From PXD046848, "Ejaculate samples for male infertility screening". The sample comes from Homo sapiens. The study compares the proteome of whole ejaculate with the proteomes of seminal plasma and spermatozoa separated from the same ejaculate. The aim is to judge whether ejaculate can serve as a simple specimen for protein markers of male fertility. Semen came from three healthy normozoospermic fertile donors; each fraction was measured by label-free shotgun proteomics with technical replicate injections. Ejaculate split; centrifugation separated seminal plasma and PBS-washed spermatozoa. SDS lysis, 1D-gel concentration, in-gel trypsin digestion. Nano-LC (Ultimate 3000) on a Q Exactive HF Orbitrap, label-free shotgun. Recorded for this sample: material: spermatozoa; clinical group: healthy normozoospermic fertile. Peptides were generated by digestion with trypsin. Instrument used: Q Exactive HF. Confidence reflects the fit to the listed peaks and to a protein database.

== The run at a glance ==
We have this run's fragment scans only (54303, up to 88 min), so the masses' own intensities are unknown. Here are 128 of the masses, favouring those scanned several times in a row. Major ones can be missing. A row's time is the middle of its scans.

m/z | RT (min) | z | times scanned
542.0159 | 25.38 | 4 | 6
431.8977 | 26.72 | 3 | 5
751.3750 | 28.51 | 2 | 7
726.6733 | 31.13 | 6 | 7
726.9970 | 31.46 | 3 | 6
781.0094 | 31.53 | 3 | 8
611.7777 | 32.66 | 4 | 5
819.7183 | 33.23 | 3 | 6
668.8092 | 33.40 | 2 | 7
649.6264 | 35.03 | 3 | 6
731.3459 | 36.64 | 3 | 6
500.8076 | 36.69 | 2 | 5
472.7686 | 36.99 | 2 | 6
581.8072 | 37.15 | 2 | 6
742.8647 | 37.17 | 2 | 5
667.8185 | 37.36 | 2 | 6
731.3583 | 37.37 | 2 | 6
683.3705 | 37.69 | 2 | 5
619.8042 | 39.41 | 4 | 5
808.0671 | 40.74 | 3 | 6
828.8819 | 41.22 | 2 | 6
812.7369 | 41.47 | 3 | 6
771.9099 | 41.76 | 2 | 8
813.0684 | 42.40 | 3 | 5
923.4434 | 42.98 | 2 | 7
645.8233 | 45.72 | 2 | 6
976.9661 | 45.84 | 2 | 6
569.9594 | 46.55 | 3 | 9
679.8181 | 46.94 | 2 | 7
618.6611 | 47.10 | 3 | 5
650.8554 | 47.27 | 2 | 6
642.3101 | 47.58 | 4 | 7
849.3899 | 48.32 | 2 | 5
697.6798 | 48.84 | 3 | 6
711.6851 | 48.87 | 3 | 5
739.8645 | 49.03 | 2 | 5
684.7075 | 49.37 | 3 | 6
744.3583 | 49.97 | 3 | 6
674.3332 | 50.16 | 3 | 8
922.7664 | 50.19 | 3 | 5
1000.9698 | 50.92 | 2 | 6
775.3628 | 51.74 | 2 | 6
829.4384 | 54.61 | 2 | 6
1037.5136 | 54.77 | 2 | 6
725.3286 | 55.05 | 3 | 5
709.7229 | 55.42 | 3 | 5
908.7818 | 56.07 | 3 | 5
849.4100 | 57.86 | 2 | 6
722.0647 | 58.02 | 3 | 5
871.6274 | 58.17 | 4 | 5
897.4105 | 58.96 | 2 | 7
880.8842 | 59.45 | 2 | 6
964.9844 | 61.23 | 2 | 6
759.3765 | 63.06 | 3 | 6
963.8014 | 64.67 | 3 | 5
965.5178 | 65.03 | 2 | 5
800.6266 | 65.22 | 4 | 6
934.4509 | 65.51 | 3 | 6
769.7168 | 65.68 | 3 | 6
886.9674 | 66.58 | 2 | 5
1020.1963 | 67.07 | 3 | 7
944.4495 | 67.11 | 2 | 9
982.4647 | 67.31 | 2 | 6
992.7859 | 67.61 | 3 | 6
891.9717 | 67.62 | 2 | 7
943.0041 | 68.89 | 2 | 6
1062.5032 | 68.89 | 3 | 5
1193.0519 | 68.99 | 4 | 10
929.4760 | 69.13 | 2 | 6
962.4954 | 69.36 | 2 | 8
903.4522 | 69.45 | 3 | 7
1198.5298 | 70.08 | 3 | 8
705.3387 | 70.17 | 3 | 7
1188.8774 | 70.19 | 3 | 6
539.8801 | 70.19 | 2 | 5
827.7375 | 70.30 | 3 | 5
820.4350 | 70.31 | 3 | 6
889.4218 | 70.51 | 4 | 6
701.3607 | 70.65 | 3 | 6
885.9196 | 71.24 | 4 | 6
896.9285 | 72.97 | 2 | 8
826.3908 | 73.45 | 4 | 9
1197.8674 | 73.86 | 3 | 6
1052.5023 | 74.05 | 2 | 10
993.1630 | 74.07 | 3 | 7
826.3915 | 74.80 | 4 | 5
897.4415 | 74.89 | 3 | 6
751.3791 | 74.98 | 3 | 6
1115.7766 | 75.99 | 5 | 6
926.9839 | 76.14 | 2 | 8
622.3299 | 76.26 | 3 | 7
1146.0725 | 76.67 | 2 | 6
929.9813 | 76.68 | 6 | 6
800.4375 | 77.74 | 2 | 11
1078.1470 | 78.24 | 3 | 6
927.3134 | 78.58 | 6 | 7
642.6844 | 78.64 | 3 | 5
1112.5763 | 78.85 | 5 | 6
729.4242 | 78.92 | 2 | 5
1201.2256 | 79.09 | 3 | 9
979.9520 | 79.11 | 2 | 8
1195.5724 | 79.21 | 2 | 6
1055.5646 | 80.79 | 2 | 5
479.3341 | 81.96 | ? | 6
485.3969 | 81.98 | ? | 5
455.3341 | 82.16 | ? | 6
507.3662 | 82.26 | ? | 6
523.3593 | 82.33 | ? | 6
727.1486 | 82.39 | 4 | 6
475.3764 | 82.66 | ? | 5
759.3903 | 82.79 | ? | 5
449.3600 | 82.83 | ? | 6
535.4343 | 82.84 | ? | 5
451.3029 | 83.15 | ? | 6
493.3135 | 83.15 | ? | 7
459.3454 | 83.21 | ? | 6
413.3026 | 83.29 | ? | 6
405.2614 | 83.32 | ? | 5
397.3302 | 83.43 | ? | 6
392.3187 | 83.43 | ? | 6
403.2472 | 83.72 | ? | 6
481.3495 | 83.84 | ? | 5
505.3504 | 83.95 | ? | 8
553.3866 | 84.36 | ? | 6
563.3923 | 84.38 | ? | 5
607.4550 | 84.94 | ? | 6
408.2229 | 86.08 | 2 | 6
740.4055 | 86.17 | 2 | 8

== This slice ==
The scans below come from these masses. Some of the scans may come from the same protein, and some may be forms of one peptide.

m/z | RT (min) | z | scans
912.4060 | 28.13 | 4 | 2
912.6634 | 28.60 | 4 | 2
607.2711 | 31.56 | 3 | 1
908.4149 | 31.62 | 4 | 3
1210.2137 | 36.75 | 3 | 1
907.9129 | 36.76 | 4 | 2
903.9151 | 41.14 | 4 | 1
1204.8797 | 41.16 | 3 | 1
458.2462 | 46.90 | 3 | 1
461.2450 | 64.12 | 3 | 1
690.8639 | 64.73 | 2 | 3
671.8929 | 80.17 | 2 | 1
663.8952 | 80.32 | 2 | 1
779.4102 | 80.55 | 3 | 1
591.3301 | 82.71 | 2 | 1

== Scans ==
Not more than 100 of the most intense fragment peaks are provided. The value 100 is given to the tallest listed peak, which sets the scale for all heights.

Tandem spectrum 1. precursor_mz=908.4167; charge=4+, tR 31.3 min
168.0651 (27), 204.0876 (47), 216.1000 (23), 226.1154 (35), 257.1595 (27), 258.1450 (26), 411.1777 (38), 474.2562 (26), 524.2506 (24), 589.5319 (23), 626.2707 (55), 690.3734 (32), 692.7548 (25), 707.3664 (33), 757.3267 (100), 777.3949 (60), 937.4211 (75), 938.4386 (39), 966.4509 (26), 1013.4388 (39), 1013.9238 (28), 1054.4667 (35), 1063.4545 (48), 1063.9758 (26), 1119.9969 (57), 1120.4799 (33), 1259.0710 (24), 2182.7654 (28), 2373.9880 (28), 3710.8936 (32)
Interpretation: C(cam)IHSGAMPQN(deam)YQDSLGHEVIVNNQC(cam)STNSLQK
Confidence: low, 55%
Could also be: C(cam)IHSGAMPQNYQ(deam)DSLGHEVIVNNQC(cam)STNSLQK (very low, 15%); C(cam)IHSGAMPQ(deam)NYQDSLGHEVIVNNQC(cam)STNSLQK (very low, 15%)
Protein: A-kinase anchor protein 4 (AKAP4, Q5JQC9)
Matched peaks, assuming the first: 757.3267 [b7], 777.3949 [y7], 1119.9969 [b20^2+], 626.2707 [b6], 1063.4545 [b19^2+], 411.1777 [b3], 1054.4667 [b19-18^2+], 690.3734 [y6], 1013.9238 [b18^2+], 257.1595 [y2-18], 258.1450 [y2-17], 1259.0710 [y22-17^2+], 524.2506 [y9-18^2+]

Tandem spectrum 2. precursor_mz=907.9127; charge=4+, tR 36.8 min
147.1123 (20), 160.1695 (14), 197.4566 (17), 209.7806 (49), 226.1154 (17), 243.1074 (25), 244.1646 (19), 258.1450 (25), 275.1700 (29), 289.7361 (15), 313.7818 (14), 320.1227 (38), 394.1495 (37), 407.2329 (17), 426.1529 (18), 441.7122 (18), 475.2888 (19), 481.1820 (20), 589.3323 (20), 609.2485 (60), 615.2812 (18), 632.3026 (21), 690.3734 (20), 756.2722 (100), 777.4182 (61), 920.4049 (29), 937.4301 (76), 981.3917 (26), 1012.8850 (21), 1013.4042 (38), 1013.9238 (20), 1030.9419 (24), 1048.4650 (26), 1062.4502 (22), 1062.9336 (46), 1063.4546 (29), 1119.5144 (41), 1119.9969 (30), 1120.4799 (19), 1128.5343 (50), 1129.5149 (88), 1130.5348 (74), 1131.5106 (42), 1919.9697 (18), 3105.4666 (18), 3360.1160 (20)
Interpretation: C(pyrocam)IHSGAM(ox)PQNYQDSLGHEVIVNNQC(cam)STNSLQK
Confidence: low, 40%
Protein: A-kinase anchor protein 4 (AKAP4, Q5JQC9), if the peptide is right
Matched peaks: 756.2722 [b7], 937.4301 [y8], 777.4182 [y7], 609.2485 [b6], 394.1495 [b3], 275.1700 [y2], 920.4049 [y8-17], 981.3917 [b9], 1048.4650 [y9-17], 243.1074 [internal QN], 258.1450 [y2-17], 1062.4502 [b19^2+], 147.1123 [y1], 690.3734 [y6], 589.3323 [y5], 481.1820 [b4], 475.2888 [y4]

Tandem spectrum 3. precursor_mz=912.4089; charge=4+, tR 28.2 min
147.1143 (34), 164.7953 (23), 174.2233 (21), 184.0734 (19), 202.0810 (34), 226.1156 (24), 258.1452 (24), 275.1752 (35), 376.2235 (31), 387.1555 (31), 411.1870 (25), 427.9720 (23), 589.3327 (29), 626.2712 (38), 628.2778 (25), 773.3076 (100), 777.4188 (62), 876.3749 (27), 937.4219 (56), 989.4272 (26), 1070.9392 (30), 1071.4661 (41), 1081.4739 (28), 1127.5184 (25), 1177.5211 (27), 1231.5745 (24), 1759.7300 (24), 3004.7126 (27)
Interpretation: C(cam)IHSGAM(ox)PQN(deam)YQDSLGHEVIVNNQC(cam)STNSLQK
Confidence: low, 40%
Could also be: C(cam)IHSGAM(ox)PQNYQ(deam)DSLGHEVIVNNQC(cam)STNSLQK (very low, 10%); C(cam)IHSGAM(ox)PQNYQDSLGHEVIVNN(deam)QC(cam)STNSLQK (very low, 10%); C(cam)IHSGAM(ox)PQNYQDSLGHEVIVN(deam)NQC(cam)STNSLQK (very low, 10%)
Protein: A-kinase anchor protein 4 (AKAP4, Q5JQC9), if the peptide is right
Matched peaks, assuming the first: 773.3076 [b7], 777.4188 [y7], 1071.4661 [b19^2+], 626.2712 [b6], 275.1752 [y2], 147.1143 [y1], 387.1555 [b7^2+], 589.3327 [y5], 1177.5211 [b21^2+], 411.1870 [b3], 1759.7300 [b16-17], 258.1452 [y2-17]

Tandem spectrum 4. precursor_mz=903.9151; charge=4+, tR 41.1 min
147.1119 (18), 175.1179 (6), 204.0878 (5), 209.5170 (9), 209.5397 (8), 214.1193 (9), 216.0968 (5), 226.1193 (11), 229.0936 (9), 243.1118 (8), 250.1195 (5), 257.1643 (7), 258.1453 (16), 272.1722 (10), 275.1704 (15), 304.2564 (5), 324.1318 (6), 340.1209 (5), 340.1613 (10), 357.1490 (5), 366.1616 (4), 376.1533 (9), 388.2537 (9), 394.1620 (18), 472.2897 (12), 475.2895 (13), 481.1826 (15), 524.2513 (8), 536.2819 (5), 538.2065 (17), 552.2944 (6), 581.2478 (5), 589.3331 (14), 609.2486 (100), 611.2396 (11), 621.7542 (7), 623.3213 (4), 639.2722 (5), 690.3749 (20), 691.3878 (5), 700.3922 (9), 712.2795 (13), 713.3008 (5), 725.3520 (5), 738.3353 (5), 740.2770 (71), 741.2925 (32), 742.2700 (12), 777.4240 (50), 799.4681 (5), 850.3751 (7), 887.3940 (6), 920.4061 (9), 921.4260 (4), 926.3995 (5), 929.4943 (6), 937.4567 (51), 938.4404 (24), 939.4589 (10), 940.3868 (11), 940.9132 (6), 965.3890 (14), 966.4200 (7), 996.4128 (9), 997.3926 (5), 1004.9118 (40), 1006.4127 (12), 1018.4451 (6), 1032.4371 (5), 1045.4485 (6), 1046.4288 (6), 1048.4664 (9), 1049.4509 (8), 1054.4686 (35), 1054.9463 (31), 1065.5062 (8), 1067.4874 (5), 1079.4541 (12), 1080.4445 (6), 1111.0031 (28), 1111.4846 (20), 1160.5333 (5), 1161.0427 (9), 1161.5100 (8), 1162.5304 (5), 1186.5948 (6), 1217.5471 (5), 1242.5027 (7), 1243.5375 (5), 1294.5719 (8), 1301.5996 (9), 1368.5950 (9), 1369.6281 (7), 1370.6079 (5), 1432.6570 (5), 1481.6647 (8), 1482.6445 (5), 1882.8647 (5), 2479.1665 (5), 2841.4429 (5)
Interpretation: C(pyrocam)IHSGAMPQNYQDSLGHEVIVNNQC(cam)STNSLQK
Confidence: moderate, 70%
Protein: A-kinase anchor protein 4 (AKAP4, Q5JQC9), if the peptide is right
Matched peaks: 609.2486 [b6], 740.2770 [b7], 937.4567 [y8], 777.4240 [y7], 1004.9118 [b18^2+], 1054.4686 [b19^2+], 1111.0031 [b20^2+], 690.3749 [y6], 147.1119 [y1], 394.1620 [b3], 538.2065 [b5], 258.1453 [y2-17], 275.1704 [y2], 481.1826 [b4], 589.3331 [y5], 965.3890 [b9], 475.2895 [y4], 1079.4541 [b10], 226.1193 [internal PQ], 940.3868 [b17^2+], 340.1613 [internal PQN], 388.2537 [y3], 229.0936 [internal NN], 1161.0427 [b21^2+ 13C], 1048.4664 [y9-17], 920.4061 [y8-17], 996.4128 [b18-17^2+], 214.1193 [internal VN], 1161.5100 [y10-18], 1065.5062 [y9], 524.2513 [y9-18^2+], 621.7542 [b11^2+], 1242.5027 [b11], 1045.4485 [b19-18^2+], 324.1318 [internal GHE], 1217.5471 [b22^2+], 1162.5304 [y10-17], 1160.5333 [b21^2+], 216.0968 [internal TN], 357.1490 [internal NNQ], 581.2478 [a6], 366.1616 [a3]

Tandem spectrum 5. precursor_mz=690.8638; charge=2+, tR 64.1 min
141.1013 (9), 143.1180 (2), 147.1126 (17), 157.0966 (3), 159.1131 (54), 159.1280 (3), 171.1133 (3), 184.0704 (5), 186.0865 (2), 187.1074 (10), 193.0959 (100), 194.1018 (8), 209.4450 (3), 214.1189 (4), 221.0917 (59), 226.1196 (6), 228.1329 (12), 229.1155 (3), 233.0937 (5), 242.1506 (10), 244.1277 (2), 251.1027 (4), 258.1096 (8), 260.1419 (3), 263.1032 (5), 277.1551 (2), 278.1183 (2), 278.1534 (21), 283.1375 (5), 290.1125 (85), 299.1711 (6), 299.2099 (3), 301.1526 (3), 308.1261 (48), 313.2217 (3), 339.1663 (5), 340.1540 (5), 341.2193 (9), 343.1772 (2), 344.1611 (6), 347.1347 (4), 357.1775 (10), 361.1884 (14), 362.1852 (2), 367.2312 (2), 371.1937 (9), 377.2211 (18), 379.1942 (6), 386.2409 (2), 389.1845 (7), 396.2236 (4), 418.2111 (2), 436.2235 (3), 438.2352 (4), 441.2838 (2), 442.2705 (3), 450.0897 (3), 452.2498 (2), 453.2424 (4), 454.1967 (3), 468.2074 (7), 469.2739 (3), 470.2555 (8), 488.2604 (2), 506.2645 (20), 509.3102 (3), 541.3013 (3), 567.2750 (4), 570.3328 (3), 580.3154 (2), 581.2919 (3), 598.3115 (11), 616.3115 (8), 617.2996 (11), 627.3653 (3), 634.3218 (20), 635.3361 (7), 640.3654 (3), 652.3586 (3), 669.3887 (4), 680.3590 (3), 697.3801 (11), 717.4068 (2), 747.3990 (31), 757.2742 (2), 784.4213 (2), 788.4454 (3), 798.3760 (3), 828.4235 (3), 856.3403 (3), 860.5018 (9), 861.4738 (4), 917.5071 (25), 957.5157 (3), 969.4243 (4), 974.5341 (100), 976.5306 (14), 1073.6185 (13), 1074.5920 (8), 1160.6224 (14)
Interpretation: GYSVGGLLQEVMK
Confidence: very high, 99%
Protein: A-kinase anchor protein 4 (AKAP4, Q5JQC9)
Matched peaks: 974.5341 [y9], 193.0959 [a2], 290.1125 [b3-18], 221.0917 [b2], 159.1131 [internal SV-28], 308.1261 [b3], 747.3990 [b8], 917.5071 [y8], 278.1534 [y2], 506.2645 [y4], 634.3218 [b7], 377.2211 [y3], 147.1126 [y1], 1160.6224 [y11], 1073.6185 [y10], 228.1329 [internal GGL], 617.2996 [y5-17], 187.1074 [internal SV], 357.1775 [internal QEV], 242.1506 [internal LQ], 371.1937 [internal LQE], 341.2193 [internal GGLL], 860.5018 [y7], 194.1018 [a2 13C], 258.1096 [internal QE], 616.3115 [b7-18], 389.1845 [b4-18], 226.1196 [internal SVG-18], 339.1663 [internal QEV-18], 233.0937 [internal YS-18], 214.1189 [internal VGG], 251.1027 [internal YS], 957.5157 [y9-17], 171.1133 [internal GL], 301.1526 [internal SVGG], 157.0966 [internal VG], 260.1419 [y2-18], 143.1180 [internal GL-28], 488.2604 [y4-18], 244.1277 [internal SVG]

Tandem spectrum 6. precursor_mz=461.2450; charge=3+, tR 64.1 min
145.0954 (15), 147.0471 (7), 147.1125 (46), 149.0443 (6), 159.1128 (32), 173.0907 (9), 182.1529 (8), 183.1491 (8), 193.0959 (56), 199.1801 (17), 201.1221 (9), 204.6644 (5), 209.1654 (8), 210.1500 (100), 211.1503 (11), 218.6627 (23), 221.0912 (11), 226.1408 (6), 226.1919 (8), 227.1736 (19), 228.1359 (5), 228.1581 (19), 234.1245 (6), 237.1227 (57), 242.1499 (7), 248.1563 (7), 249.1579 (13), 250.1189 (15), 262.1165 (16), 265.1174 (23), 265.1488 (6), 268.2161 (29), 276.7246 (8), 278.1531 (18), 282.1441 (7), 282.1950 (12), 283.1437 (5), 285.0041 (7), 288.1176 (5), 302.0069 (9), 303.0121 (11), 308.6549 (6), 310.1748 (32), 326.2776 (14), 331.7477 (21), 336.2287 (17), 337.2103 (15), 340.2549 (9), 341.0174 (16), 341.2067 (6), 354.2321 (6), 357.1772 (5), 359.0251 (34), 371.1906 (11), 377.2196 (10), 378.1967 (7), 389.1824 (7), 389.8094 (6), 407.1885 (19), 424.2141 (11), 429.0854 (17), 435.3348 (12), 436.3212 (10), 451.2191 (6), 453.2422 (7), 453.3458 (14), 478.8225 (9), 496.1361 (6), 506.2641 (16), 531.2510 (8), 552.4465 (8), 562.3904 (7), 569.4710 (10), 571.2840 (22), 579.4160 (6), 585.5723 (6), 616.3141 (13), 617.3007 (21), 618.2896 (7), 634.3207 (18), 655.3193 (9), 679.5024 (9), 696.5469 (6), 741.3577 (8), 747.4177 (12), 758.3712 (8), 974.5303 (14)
Interpretation: GYSVGGLLQEVMK with an M+1 precursor
Confidence: very high, 99%
Protein: A-kinase anchor protein 4 (AKAP4, Q5JQC9)
Matched peaks: 193.0959 [a2], 147.1125 [y1], 617.3007 [y5-17], 407.1885 [b4], 278.1531 [y2], 634.3207 [b7], 506.2641 [y4], 974.5303 [y9], 616.3141 [b7-18], 371.1906 [internal LQE], 221.0912 [b2], 377.2196 [y3], 389.1824 [b4-18], 308.6549 [y5-18^2+], 228.1359 [internal GGL], 357.1772 [internal QEV]

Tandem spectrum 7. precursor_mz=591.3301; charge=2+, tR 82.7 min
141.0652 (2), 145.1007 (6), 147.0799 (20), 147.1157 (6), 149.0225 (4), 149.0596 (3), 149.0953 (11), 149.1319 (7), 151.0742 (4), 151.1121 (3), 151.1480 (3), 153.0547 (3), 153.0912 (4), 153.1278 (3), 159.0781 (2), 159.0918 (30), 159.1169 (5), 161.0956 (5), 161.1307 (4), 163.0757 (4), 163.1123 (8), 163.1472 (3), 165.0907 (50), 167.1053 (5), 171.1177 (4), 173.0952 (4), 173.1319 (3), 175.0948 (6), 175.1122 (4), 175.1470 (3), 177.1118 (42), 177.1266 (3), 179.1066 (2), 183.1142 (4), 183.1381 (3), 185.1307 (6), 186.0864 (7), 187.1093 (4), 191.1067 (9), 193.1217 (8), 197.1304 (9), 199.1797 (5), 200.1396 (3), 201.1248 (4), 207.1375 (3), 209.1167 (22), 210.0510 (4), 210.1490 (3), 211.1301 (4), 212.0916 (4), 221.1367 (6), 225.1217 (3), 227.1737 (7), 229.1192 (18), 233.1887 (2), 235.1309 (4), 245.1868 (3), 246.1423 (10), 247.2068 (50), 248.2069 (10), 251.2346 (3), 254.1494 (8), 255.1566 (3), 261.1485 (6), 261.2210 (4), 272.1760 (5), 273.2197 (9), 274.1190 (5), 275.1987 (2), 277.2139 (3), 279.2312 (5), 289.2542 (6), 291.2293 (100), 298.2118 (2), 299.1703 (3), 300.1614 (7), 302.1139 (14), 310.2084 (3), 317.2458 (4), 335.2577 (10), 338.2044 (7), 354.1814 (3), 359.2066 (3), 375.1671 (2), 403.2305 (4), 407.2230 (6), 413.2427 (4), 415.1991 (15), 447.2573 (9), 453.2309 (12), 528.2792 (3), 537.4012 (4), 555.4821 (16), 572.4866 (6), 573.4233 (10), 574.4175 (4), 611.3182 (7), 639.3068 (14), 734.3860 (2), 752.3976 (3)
Interpretation: (pyro)-QLLDWLLANL
Confidence: high, 90%
Protein: A-kinase anchor protein 4 (AKAP4, Q5JQC9)
Matched peaks: 159.0918 [imm. W], 229.1192 [y2-17], 639.3068 [b5], 453.2309 [b4], 246.1423 [y2], 338.2044 [b3], 611.3182 [a5], 299.1703 [y3-18], 752.3976 [b6], 225.1217 [b2], 310.2084 [a3], 734.3860 [b6-18]

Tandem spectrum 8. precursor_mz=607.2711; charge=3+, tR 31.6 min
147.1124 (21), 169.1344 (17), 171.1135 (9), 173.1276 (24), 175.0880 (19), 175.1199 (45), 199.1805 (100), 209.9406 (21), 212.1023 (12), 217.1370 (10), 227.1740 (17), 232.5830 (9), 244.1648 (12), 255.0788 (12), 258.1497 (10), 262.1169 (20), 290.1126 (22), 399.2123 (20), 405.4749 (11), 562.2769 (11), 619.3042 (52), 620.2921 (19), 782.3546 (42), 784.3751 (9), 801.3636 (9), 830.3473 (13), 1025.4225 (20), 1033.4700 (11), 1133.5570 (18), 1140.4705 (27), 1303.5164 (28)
Interpretation: no peptide assigned

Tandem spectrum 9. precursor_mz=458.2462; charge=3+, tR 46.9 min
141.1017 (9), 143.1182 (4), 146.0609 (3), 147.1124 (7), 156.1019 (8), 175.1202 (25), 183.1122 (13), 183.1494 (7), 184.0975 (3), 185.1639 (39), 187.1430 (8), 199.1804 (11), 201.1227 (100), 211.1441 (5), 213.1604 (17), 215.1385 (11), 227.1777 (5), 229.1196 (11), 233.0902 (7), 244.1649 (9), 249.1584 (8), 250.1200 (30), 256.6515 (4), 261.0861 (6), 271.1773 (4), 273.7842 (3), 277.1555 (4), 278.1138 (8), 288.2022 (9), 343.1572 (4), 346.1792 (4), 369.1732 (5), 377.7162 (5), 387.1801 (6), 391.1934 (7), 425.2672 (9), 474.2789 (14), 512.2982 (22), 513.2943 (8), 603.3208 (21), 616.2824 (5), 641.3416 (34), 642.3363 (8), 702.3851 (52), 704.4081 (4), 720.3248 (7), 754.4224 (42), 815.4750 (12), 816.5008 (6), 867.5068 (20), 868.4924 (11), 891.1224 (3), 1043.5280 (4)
Interpretation: DLNYLLESHLR
Confidence: very high, 99%
Protein: Spermatogenesis-associated protein 31E1 (SPATA31E1, Q6ZUB1)
Matched peaks: 201.1227 [a2], 754.4224 [y6], 641.3416 [y5], 250.1200 [internal NY-28], 175.1202 [y1], 512.2982 [y4], 867.5068 [y7], 199.1804 [internal LL-28], 229.1196 [b2], 425.2672 [y3], 288.2022 [y2], 278.1138 [internal NY], 227.1777 [internal LL], 377.7162 [y6^2+], 256.6515 [y4^2+], 343.1572 [b3], 277.1555 [internal YL], 271.1773 [y2-17]

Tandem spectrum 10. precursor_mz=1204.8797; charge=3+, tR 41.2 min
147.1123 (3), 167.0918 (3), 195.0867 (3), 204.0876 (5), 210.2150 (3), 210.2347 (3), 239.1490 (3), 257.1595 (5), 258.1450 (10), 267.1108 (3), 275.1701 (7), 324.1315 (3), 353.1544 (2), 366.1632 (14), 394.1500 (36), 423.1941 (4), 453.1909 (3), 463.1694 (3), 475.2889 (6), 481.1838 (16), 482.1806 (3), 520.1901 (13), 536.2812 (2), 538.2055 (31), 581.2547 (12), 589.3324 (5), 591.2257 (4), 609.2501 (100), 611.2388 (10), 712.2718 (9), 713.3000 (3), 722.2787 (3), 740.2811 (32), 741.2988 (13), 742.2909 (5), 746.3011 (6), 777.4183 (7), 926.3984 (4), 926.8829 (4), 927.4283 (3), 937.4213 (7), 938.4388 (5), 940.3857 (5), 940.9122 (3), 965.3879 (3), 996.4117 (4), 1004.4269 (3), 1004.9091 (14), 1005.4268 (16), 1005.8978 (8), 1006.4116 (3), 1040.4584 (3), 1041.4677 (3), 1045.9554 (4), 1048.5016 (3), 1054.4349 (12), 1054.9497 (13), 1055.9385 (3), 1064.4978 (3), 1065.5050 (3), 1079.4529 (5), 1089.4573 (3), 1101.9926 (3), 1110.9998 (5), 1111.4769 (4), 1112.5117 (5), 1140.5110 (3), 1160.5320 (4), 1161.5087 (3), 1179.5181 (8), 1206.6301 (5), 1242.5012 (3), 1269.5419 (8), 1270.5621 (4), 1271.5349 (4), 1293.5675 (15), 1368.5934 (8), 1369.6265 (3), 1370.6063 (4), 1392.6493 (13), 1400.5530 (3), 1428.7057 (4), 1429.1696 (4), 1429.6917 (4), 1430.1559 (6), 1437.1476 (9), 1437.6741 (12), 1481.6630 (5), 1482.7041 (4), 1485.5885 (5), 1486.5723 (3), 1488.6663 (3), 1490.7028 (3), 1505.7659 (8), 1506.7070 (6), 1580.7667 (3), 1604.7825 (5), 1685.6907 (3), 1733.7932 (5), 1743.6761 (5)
Interpretation: C(pyrocam)IHSGAMPQNYQDSLGHEVIVNNQC(cam)STNSLQK
Confidence: moderate, 70%
Protein: A-kinase anchor protein 4 (AKAP4, Q5JQC9), if the peptide is right
Matched peaks: 609.2501 [b6], 394.1500 [b3], 740.2811 [b7], 538.2055 [b5], 481.1838 [b4], 1293.5675 [y11], 1004.9091 [b18^2+], 366.1632 [a3], 1392.6493 [y12], 520.1901 [b5-18], 1054.4349 [b19^2+], 258.1450 [y2-17], 1505.7659 [y13], 275.1701 [y2], 777.4183 [y7], 475.2889 [y4], 257.1595 [y2-18], 589.3324 [y5], 1485.5885 [b13], 1110.9998 [b20^2+], 940.3857 [b17^2+], 1733.7932 [b31^2+], 1604.7825 [y14], 1079.4529 [b10], 423.1941 [internal GHEV], 591.2257 [b6-18], 1045.9554 [b19-17^2+], 996.4117 [b18-17^2+], 1160.5320 [b21^2+], 1242.5012 [b11], 147.1123 [y1], 965.3879 [b9], 463.1694 [b4-18], 1685.6907 [b15], 324.1315 [internal GHE], 1101.9926 [b20-18^2+], 167.0918 [internal GH-28], 1065.5050 [y9], 722.2787 [b7-18], 195.0867 [internal GH], 1161.5087 [y10-18], 927.4283 [y16-17^2+], 453.1909 [a4], 353.1544 [internal HSGA]

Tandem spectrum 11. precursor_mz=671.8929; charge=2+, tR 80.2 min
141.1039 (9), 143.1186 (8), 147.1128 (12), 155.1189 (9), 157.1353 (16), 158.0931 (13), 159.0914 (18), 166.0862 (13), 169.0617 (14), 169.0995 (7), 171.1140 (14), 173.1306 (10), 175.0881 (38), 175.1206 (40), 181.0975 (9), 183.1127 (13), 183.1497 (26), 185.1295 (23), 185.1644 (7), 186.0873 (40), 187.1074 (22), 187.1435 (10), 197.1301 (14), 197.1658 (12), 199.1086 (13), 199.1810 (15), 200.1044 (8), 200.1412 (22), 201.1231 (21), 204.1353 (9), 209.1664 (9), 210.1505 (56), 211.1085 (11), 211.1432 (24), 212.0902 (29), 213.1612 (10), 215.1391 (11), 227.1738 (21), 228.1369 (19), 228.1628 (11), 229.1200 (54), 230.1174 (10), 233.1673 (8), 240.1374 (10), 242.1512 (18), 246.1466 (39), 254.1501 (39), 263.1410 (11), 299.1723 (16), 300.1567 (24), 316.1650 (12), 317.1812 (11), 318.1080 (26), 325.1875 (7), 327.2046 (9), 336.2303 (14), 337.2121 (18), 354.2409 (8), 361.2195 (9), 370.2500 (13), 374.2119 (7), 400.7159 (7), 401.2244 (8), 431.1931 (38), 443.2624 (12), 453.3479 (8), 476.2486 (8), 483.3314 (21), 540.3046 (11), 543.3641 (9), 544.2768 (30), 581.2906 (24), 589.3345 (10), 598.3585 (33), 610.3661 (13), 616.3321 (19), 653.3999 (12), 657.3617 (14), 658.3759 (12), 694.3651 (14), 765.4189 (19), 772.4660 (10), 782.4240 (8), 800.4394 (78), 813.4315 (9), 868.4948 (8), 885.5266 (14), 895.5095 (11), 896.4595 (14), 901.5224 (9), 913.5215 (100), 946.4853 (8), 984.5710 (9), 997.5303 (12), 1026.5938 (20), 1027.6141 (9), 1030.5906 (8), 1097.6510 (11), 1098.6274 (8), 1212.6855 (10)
Relative to scan 7, this peptide measures about 161.13 Da heavier. Recurring here: scan 7's y2. Moved by the same mass: scan 7's b5 to 800.4394 (b6 here), b6 to 913.5215 (b7 here).
Interpretation: KQLLDW(ox)LLANL
Confidence: high, 90%
Protein: A-kinase anchor protein 4 (AKAP4, Q5JQC9)
Matched peaks: 913.5215 [b7], 800.4394 [b6], 229.1200 [y2-17], 246.1466 [y2], 431.1931 [internal LDW(ox)], 598.3585 [b5], 544.2768 [internal LLDW(ox)], 300.1567 [y3-17], 483.3314 [b4], 1026.5938 [b8], 228.1369 [y2-18], 159.0914 [imm. W], 299.1723 [y3-18], 885.5266 [a7], 370.2500 [b3], 1097.6510 [b9], 317.1812 [y3], 895.5095 [b7-18], 240.1374 [b2-17], 543.3641 [y5], 782.4240 [b6-18], 400.7159 [b6^2+]

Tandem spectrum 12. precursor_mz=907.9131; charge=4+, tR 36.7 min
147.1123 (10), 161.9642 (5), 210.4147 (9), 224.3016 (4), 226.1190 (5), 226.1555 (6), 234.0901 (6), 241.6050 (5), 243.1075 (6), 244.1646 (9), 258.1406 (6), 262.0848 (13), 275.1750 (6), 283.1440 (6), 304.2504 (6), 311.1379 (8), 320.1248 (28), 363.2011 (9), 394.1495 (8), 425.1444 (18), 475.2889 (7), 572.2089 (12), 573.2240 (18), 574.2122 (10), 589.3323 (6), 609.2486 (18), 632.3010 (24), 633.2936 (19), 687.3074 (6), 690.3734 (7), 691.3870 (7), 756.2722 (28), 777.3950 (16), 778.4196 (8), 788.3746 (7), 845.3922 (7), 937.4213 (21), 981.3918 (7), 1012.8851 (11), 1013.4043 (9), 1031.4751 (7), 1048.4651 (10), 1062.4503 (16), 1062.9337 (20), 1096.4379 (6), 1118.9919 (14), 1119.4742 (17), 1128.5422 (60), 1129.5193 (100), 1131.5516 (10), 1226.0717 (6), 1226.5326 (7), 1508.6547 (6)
Interpretation: C(pyrocam)IHSGAM(ox)PQNYQDSLGHEVIVNNQC(cam)STNSLQK
Confidence: very low, 35%
Protein: A-kinase anchor protein 4 (AKAP4, Q5JQC9), if the peptide is right
Matched peaks: 756.2722 [b7], 609.2486 [b6], 777.3950 [y7], 1062.4503 [b19^2+], 1118.9919 [b20^2+], 1048.4651 [y9-17], 147.1123 [y1], 394.1495 [b3], 690.3734 [y6], 981.3918 [b9], 475.2889 [y4], 845.3922 [y22^3+], 589.3323 [y5], 275.1750 [y2], 258.1406 [y2-17]

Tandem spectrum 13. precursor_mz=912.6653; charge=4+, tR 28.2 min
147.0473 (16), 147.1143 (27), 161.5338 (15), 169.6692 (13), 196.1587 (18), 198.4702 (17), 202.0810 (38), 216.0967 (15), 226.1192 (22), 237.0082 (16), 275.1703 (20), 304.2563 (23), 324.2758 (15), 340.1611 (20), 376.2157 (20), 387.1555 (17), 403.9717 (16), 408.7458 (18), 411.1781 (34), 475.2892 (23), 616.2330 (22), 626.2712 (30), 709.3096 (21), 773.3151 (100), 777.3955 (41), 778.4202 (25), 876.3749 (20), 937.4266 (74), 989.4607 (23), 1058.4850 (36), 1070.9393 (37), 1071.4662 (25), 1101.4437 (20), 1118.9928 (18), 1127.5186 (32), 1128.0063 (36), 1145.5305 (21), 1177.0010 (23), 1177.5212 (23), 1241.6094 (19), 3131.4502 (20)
Interpretation: C(cam)IHSGAM(ox)PQN(deam)YQDSLGHEVIVNNQC(cam)STNSLQK with an M+1 precursor
Confidence: low, 60%
Could also be: C(cam)IHSGAM(ox)PQNYQ(deam)DSLGHEVIVNNQC(cam)STNSLQK with an M+1 precursor (very low, 15%); C(cam)IHSGAM(ox)PQ(deam)NYQDSLGHEVIVNNQC(cam)STNSLQK with an M+1 precursor (very low, 10%)
Protein: A-kinase anchor protein 4 (AKAP4, Q5JQC9)
Matched peaks, assuming the first: 773.3151 [b7], 937.4266 [y8], 777.3955 [y7], 202.0810 [internal NS], 1128.0063 [b20^2+], 411.1781 [b3], 626.2712 [b6], 147.1143 [y1], 1071.4662 [b19^2+], 1177.5212 [b21^2+], 475.2892 [y4], 226.1192 [internal PQ], 709.3096 [b7-64], 3131.4502 [y28-18], 275.1703 [y2], 1118.9928 [b20-18^2+], 387.1555 [b7^2+], 216.0967 [internal TN]

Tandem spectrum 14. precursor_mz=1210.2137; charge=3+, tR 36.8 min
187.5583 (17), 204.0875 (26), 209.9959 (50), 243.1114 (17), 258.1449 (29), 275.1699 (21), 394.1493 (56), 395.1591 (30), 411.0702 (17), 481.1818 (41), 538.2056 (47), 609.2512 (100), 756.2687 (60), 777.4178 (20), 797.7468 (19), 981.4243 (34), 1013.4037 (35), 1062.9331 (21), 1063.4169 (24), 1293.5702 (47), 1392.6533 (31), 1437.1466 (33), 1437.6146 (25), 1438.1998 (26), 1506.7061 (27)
Interpretation: C(pyrocam)IHSGAM(ox)PQNYQDSLGHEVIVNNQC(cam)STNSLQK
Confidence: low, 40%
Protein: A-kinase anchor protein 4 (AKAP4, Q5JQC9), if the peptide is right
Matched peaks: 609.2512 [b6], 756.2687 [b7], 394.1493 [b3], 1293.5702 [y11], 538.2056 [b5], 481.1818 [b4], 1437.1466 [y25^2+], 1392.6533 [y12], 258.1449 [y2-17], 275.1699 [y2], 777.4178 [y7]

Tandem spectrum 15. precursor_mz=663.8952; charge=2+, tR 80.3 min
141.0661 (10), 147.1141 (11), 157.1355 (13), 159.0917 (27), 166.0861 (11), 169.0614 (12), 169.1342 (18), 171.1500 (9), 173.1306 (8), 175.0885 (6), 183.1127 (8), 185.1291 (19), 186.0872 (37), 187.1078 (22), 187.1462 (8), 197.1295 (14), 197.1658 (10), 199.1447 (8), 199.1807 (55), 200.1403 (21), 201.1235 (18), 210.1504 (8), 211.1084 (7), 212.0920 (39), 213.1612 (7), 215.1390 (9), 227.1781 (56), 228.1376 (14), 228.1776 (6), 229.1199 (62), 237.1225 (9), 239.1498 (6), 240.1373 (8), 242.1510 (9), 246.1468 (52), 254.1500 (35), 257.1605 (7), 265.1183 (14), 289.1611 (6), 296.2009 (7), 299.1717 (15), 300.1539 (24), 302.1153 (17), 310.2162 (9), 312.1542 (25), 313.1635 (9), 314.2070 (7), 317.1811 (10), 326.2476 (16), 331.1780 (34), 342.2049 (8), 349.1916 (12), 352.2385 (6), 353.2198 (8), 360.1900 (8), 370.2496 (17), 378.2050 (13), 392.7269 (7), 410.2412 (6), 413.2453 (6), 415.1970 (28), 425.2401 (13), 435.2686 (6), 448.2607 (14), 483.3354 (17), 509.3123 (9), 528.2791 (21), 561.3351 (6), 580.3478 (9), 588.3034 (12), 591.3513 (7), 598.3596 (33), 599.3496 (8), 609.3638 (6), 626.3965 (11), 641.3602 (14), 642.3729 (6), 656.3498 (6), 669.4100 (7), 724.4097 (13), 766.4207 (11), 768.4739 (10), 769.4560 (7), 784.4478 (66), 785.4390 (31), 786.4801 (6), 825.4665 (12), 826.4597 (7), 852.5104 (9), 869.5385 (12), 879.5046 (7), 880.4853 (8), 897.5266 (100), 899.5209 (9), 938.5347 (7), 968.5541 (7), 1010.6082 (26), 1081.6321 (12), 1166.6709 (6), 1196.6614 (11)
Relative to scan 11, this peptide measures about 16.00 Da lighter. Shared peaks include scan 11's b3, b4, b5, y2 and y3. Moved by the same mass, divided by the ion's charge: that scan's b6 to 784.4478, b6^2+ to 392.7269, b7 to 897.5266, b8 to 1010.6082, b9 to 1081.6321.
Interpretation: KQLLDWLLANL
Confidence: very high, 99%
Protein: A-kinase anchor protein 4 (AKAP4, Q5JQC9)
Matched peaks: 897.5266 [b7], 784.4478 [b6], 229.1199 [y2-17], 246.1468 [y2], 598.3596 [b5], 159.0917 [imm. W], 1010.6082 [b8], 300.1539 [y3-17], 483.3354 [b4], 370.2496 [b3], 299.1717 [y3-18], 228.1376 [y2-18], 1081.6321 [b9], 766.4207 [b6-18], 317.1811 [y3], 580.3478 [b5-18], 342.2049 [internal LLD], 353.2198 [b3-17], 880.4853 [b7-17], 240.1373 [b2-17], 257.1605 [b2], 879.5046 [b7-18], 392.7269 [b6^2+], 826.4597 [y7-18], 413.2453 [y4-17], 352.2385 [b3-18], 239.1498 [b2-18]

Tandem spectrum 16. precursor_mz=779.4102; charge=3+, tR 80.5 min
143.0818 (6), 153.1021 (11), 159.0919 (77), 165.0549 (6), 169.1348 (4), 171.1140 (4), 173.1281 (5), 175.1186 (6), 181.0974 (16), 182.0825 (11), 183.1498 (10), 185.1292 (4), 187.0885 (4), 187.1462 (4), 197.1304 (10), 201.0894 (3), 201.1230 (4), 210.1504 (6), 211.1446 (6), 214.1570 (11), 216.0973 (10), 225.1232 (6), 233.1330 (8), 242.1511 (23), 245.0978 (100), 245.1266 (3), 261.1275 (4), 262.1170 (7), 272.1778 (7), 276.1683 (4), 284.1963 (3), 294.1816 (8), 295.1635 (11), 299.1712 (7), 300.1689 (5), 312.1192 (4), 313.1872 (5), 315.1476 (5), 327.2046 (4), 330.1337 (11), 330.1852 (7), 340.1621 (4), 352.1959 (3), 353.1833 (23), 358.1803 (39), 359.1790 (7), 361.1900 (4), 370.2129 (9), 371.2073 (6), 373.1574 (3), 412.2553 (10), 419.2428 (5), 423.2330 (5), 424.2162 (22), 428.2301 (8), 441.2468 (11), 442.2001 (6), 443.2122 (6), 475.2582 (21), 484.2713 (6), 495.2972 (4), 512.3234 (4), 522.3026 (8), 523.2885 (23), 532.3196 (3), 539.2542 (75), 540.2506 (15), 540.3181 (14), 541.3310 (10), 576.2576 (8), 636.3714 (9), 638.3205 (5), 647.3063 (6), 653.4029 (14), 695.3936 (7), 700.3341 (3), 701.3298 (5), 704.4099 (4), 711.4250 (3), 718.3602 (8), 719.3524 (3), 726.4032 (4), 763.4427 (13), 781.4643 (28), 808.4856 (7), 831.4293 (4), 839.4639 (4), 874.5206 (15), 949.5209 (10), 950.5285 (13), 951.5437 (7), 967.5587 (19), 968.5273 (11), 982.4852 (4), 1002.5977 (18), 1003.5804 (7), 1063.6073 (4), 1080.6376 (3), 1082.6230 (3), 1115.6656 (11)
Interpretation: QLQAVLQWIAASQFNVPM(ox)LY
Confidence: very high, 99%
Protein: A-kinase anchor protein 4 (AKAP4, Q5JQC9)
Matched peaks: 159.0919 [imm. W], 539.2542 [y4], 358.1803 [internal PM(ox)L], 781.4643 [b7], 353.1833 [b3-17], 242.1511 [b2], 523.2885 [b5-17], 424.2162 [b4-17], 475.2582 [y4-64], 967.5587 [b8], 653.4029 [b6], 540.3181 [b5], 763.4427 [b7-18], 950.5285 [b8-17], 214.1570 [a2], 295.1635 [y2], 441.2468 [b4], 182.0825 [y1], 412.2553 [internal LQAV], 949.5209 [b8-18], 370.2129 [b3], 636.3714 [b6-17], 428.2301 [internal LQW], 522.3026 [b5-18], 299.1712 [internal QAV], 442.2001 [y3], 371.2073 [internal WIA], 225.1232 [b2-17], 423.2330 [b4-18], 313.1872 [internal LQA], 638.3205 [y5], 512.3234 [a5], 361.1900 [internal FNV], 1063.6073 [b9-17], 284.1963 [internal AVL], 352.1959 [b3-18], 1080.6376 [b9]

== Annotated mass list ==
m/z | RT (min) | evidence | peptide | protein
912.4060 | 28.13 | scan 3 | C(cam)IHSGAM(ox)PQN(deam)YQDSLGHEVIVNNQC(cam)STNSLQK (only a guess) | AKAP4, if the peptide is right
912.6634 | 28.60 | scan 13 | C(cam)IHSGAM(ox)PQN(deam)YQDSLGHEVIVNNQC(cam)STNSLQK with an M+1 precursor (uncertain) | AKAP4
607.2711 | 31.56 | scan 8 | not assigned | -
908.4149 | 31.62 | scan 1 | C(cam)IHSGAMPQN(deam)YQDSLGHEVIVNNQC(cam)STNSLQK (site uncertain) | AKAP4
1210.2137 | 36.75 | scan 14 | C(pyrocam)IHSGAM(ox)PQNYQDSLGHEVIVNNQC(cam)STNSLQK (only a guess) | AKAP4, if the peptide is right
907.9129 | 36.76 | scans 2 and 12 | C(pyrocam)IHSGAM(ox)PQNYQDSLGHEVIVNNQC(cam)STNSLQK (only a guess) | AKAP4, if the peptide is right
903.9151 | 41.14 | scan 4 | C(pyrocam)IHSGAMPQNYQDSLGHEVIVNNQC(cam)STNSLQK (uncertain) | AKAP4, if the peptide is right
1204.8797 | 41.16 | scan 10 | C(pyrocam)IHSGAMPQNYQDSLGHEVIVNNQC(cam)STNSLQK (uncertain) | AKAP4, if the peptide is right
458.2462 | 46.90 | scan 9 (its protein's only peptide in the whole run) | DLNYLLESHLR | SPATA31E1 (rests on one peptide)
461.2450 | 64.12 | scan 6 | GYSVGGLLQEVMK with an M+1 precursor | AKAP4
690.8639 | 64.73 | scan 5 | GYSVGGLLQEVMK | AKAP4
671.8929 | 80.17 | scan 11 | KQLLDW(ox)LLANL | AKAP4
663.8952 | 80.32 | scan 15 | KQLLDWLLANL | AKAP4
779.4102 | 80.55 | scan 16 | QLQAVLQWIAASQFNVPM(ox)LY | AKAP4
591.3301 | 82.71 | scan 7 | (pyro)-QLLDWLLANL | AKAP4

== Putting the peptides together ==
- Scans 1, 5, 6, 7, 11, 13, 15 and 16: 5 peptides of A-kinase anchor protein 4 (AKAP4, Q5JQC9). These scans cover residues 741-792, 815-827 and 844-854 of its 854 residues. Scans 2, 3, 4, 10, 12 and 14 may belong here too.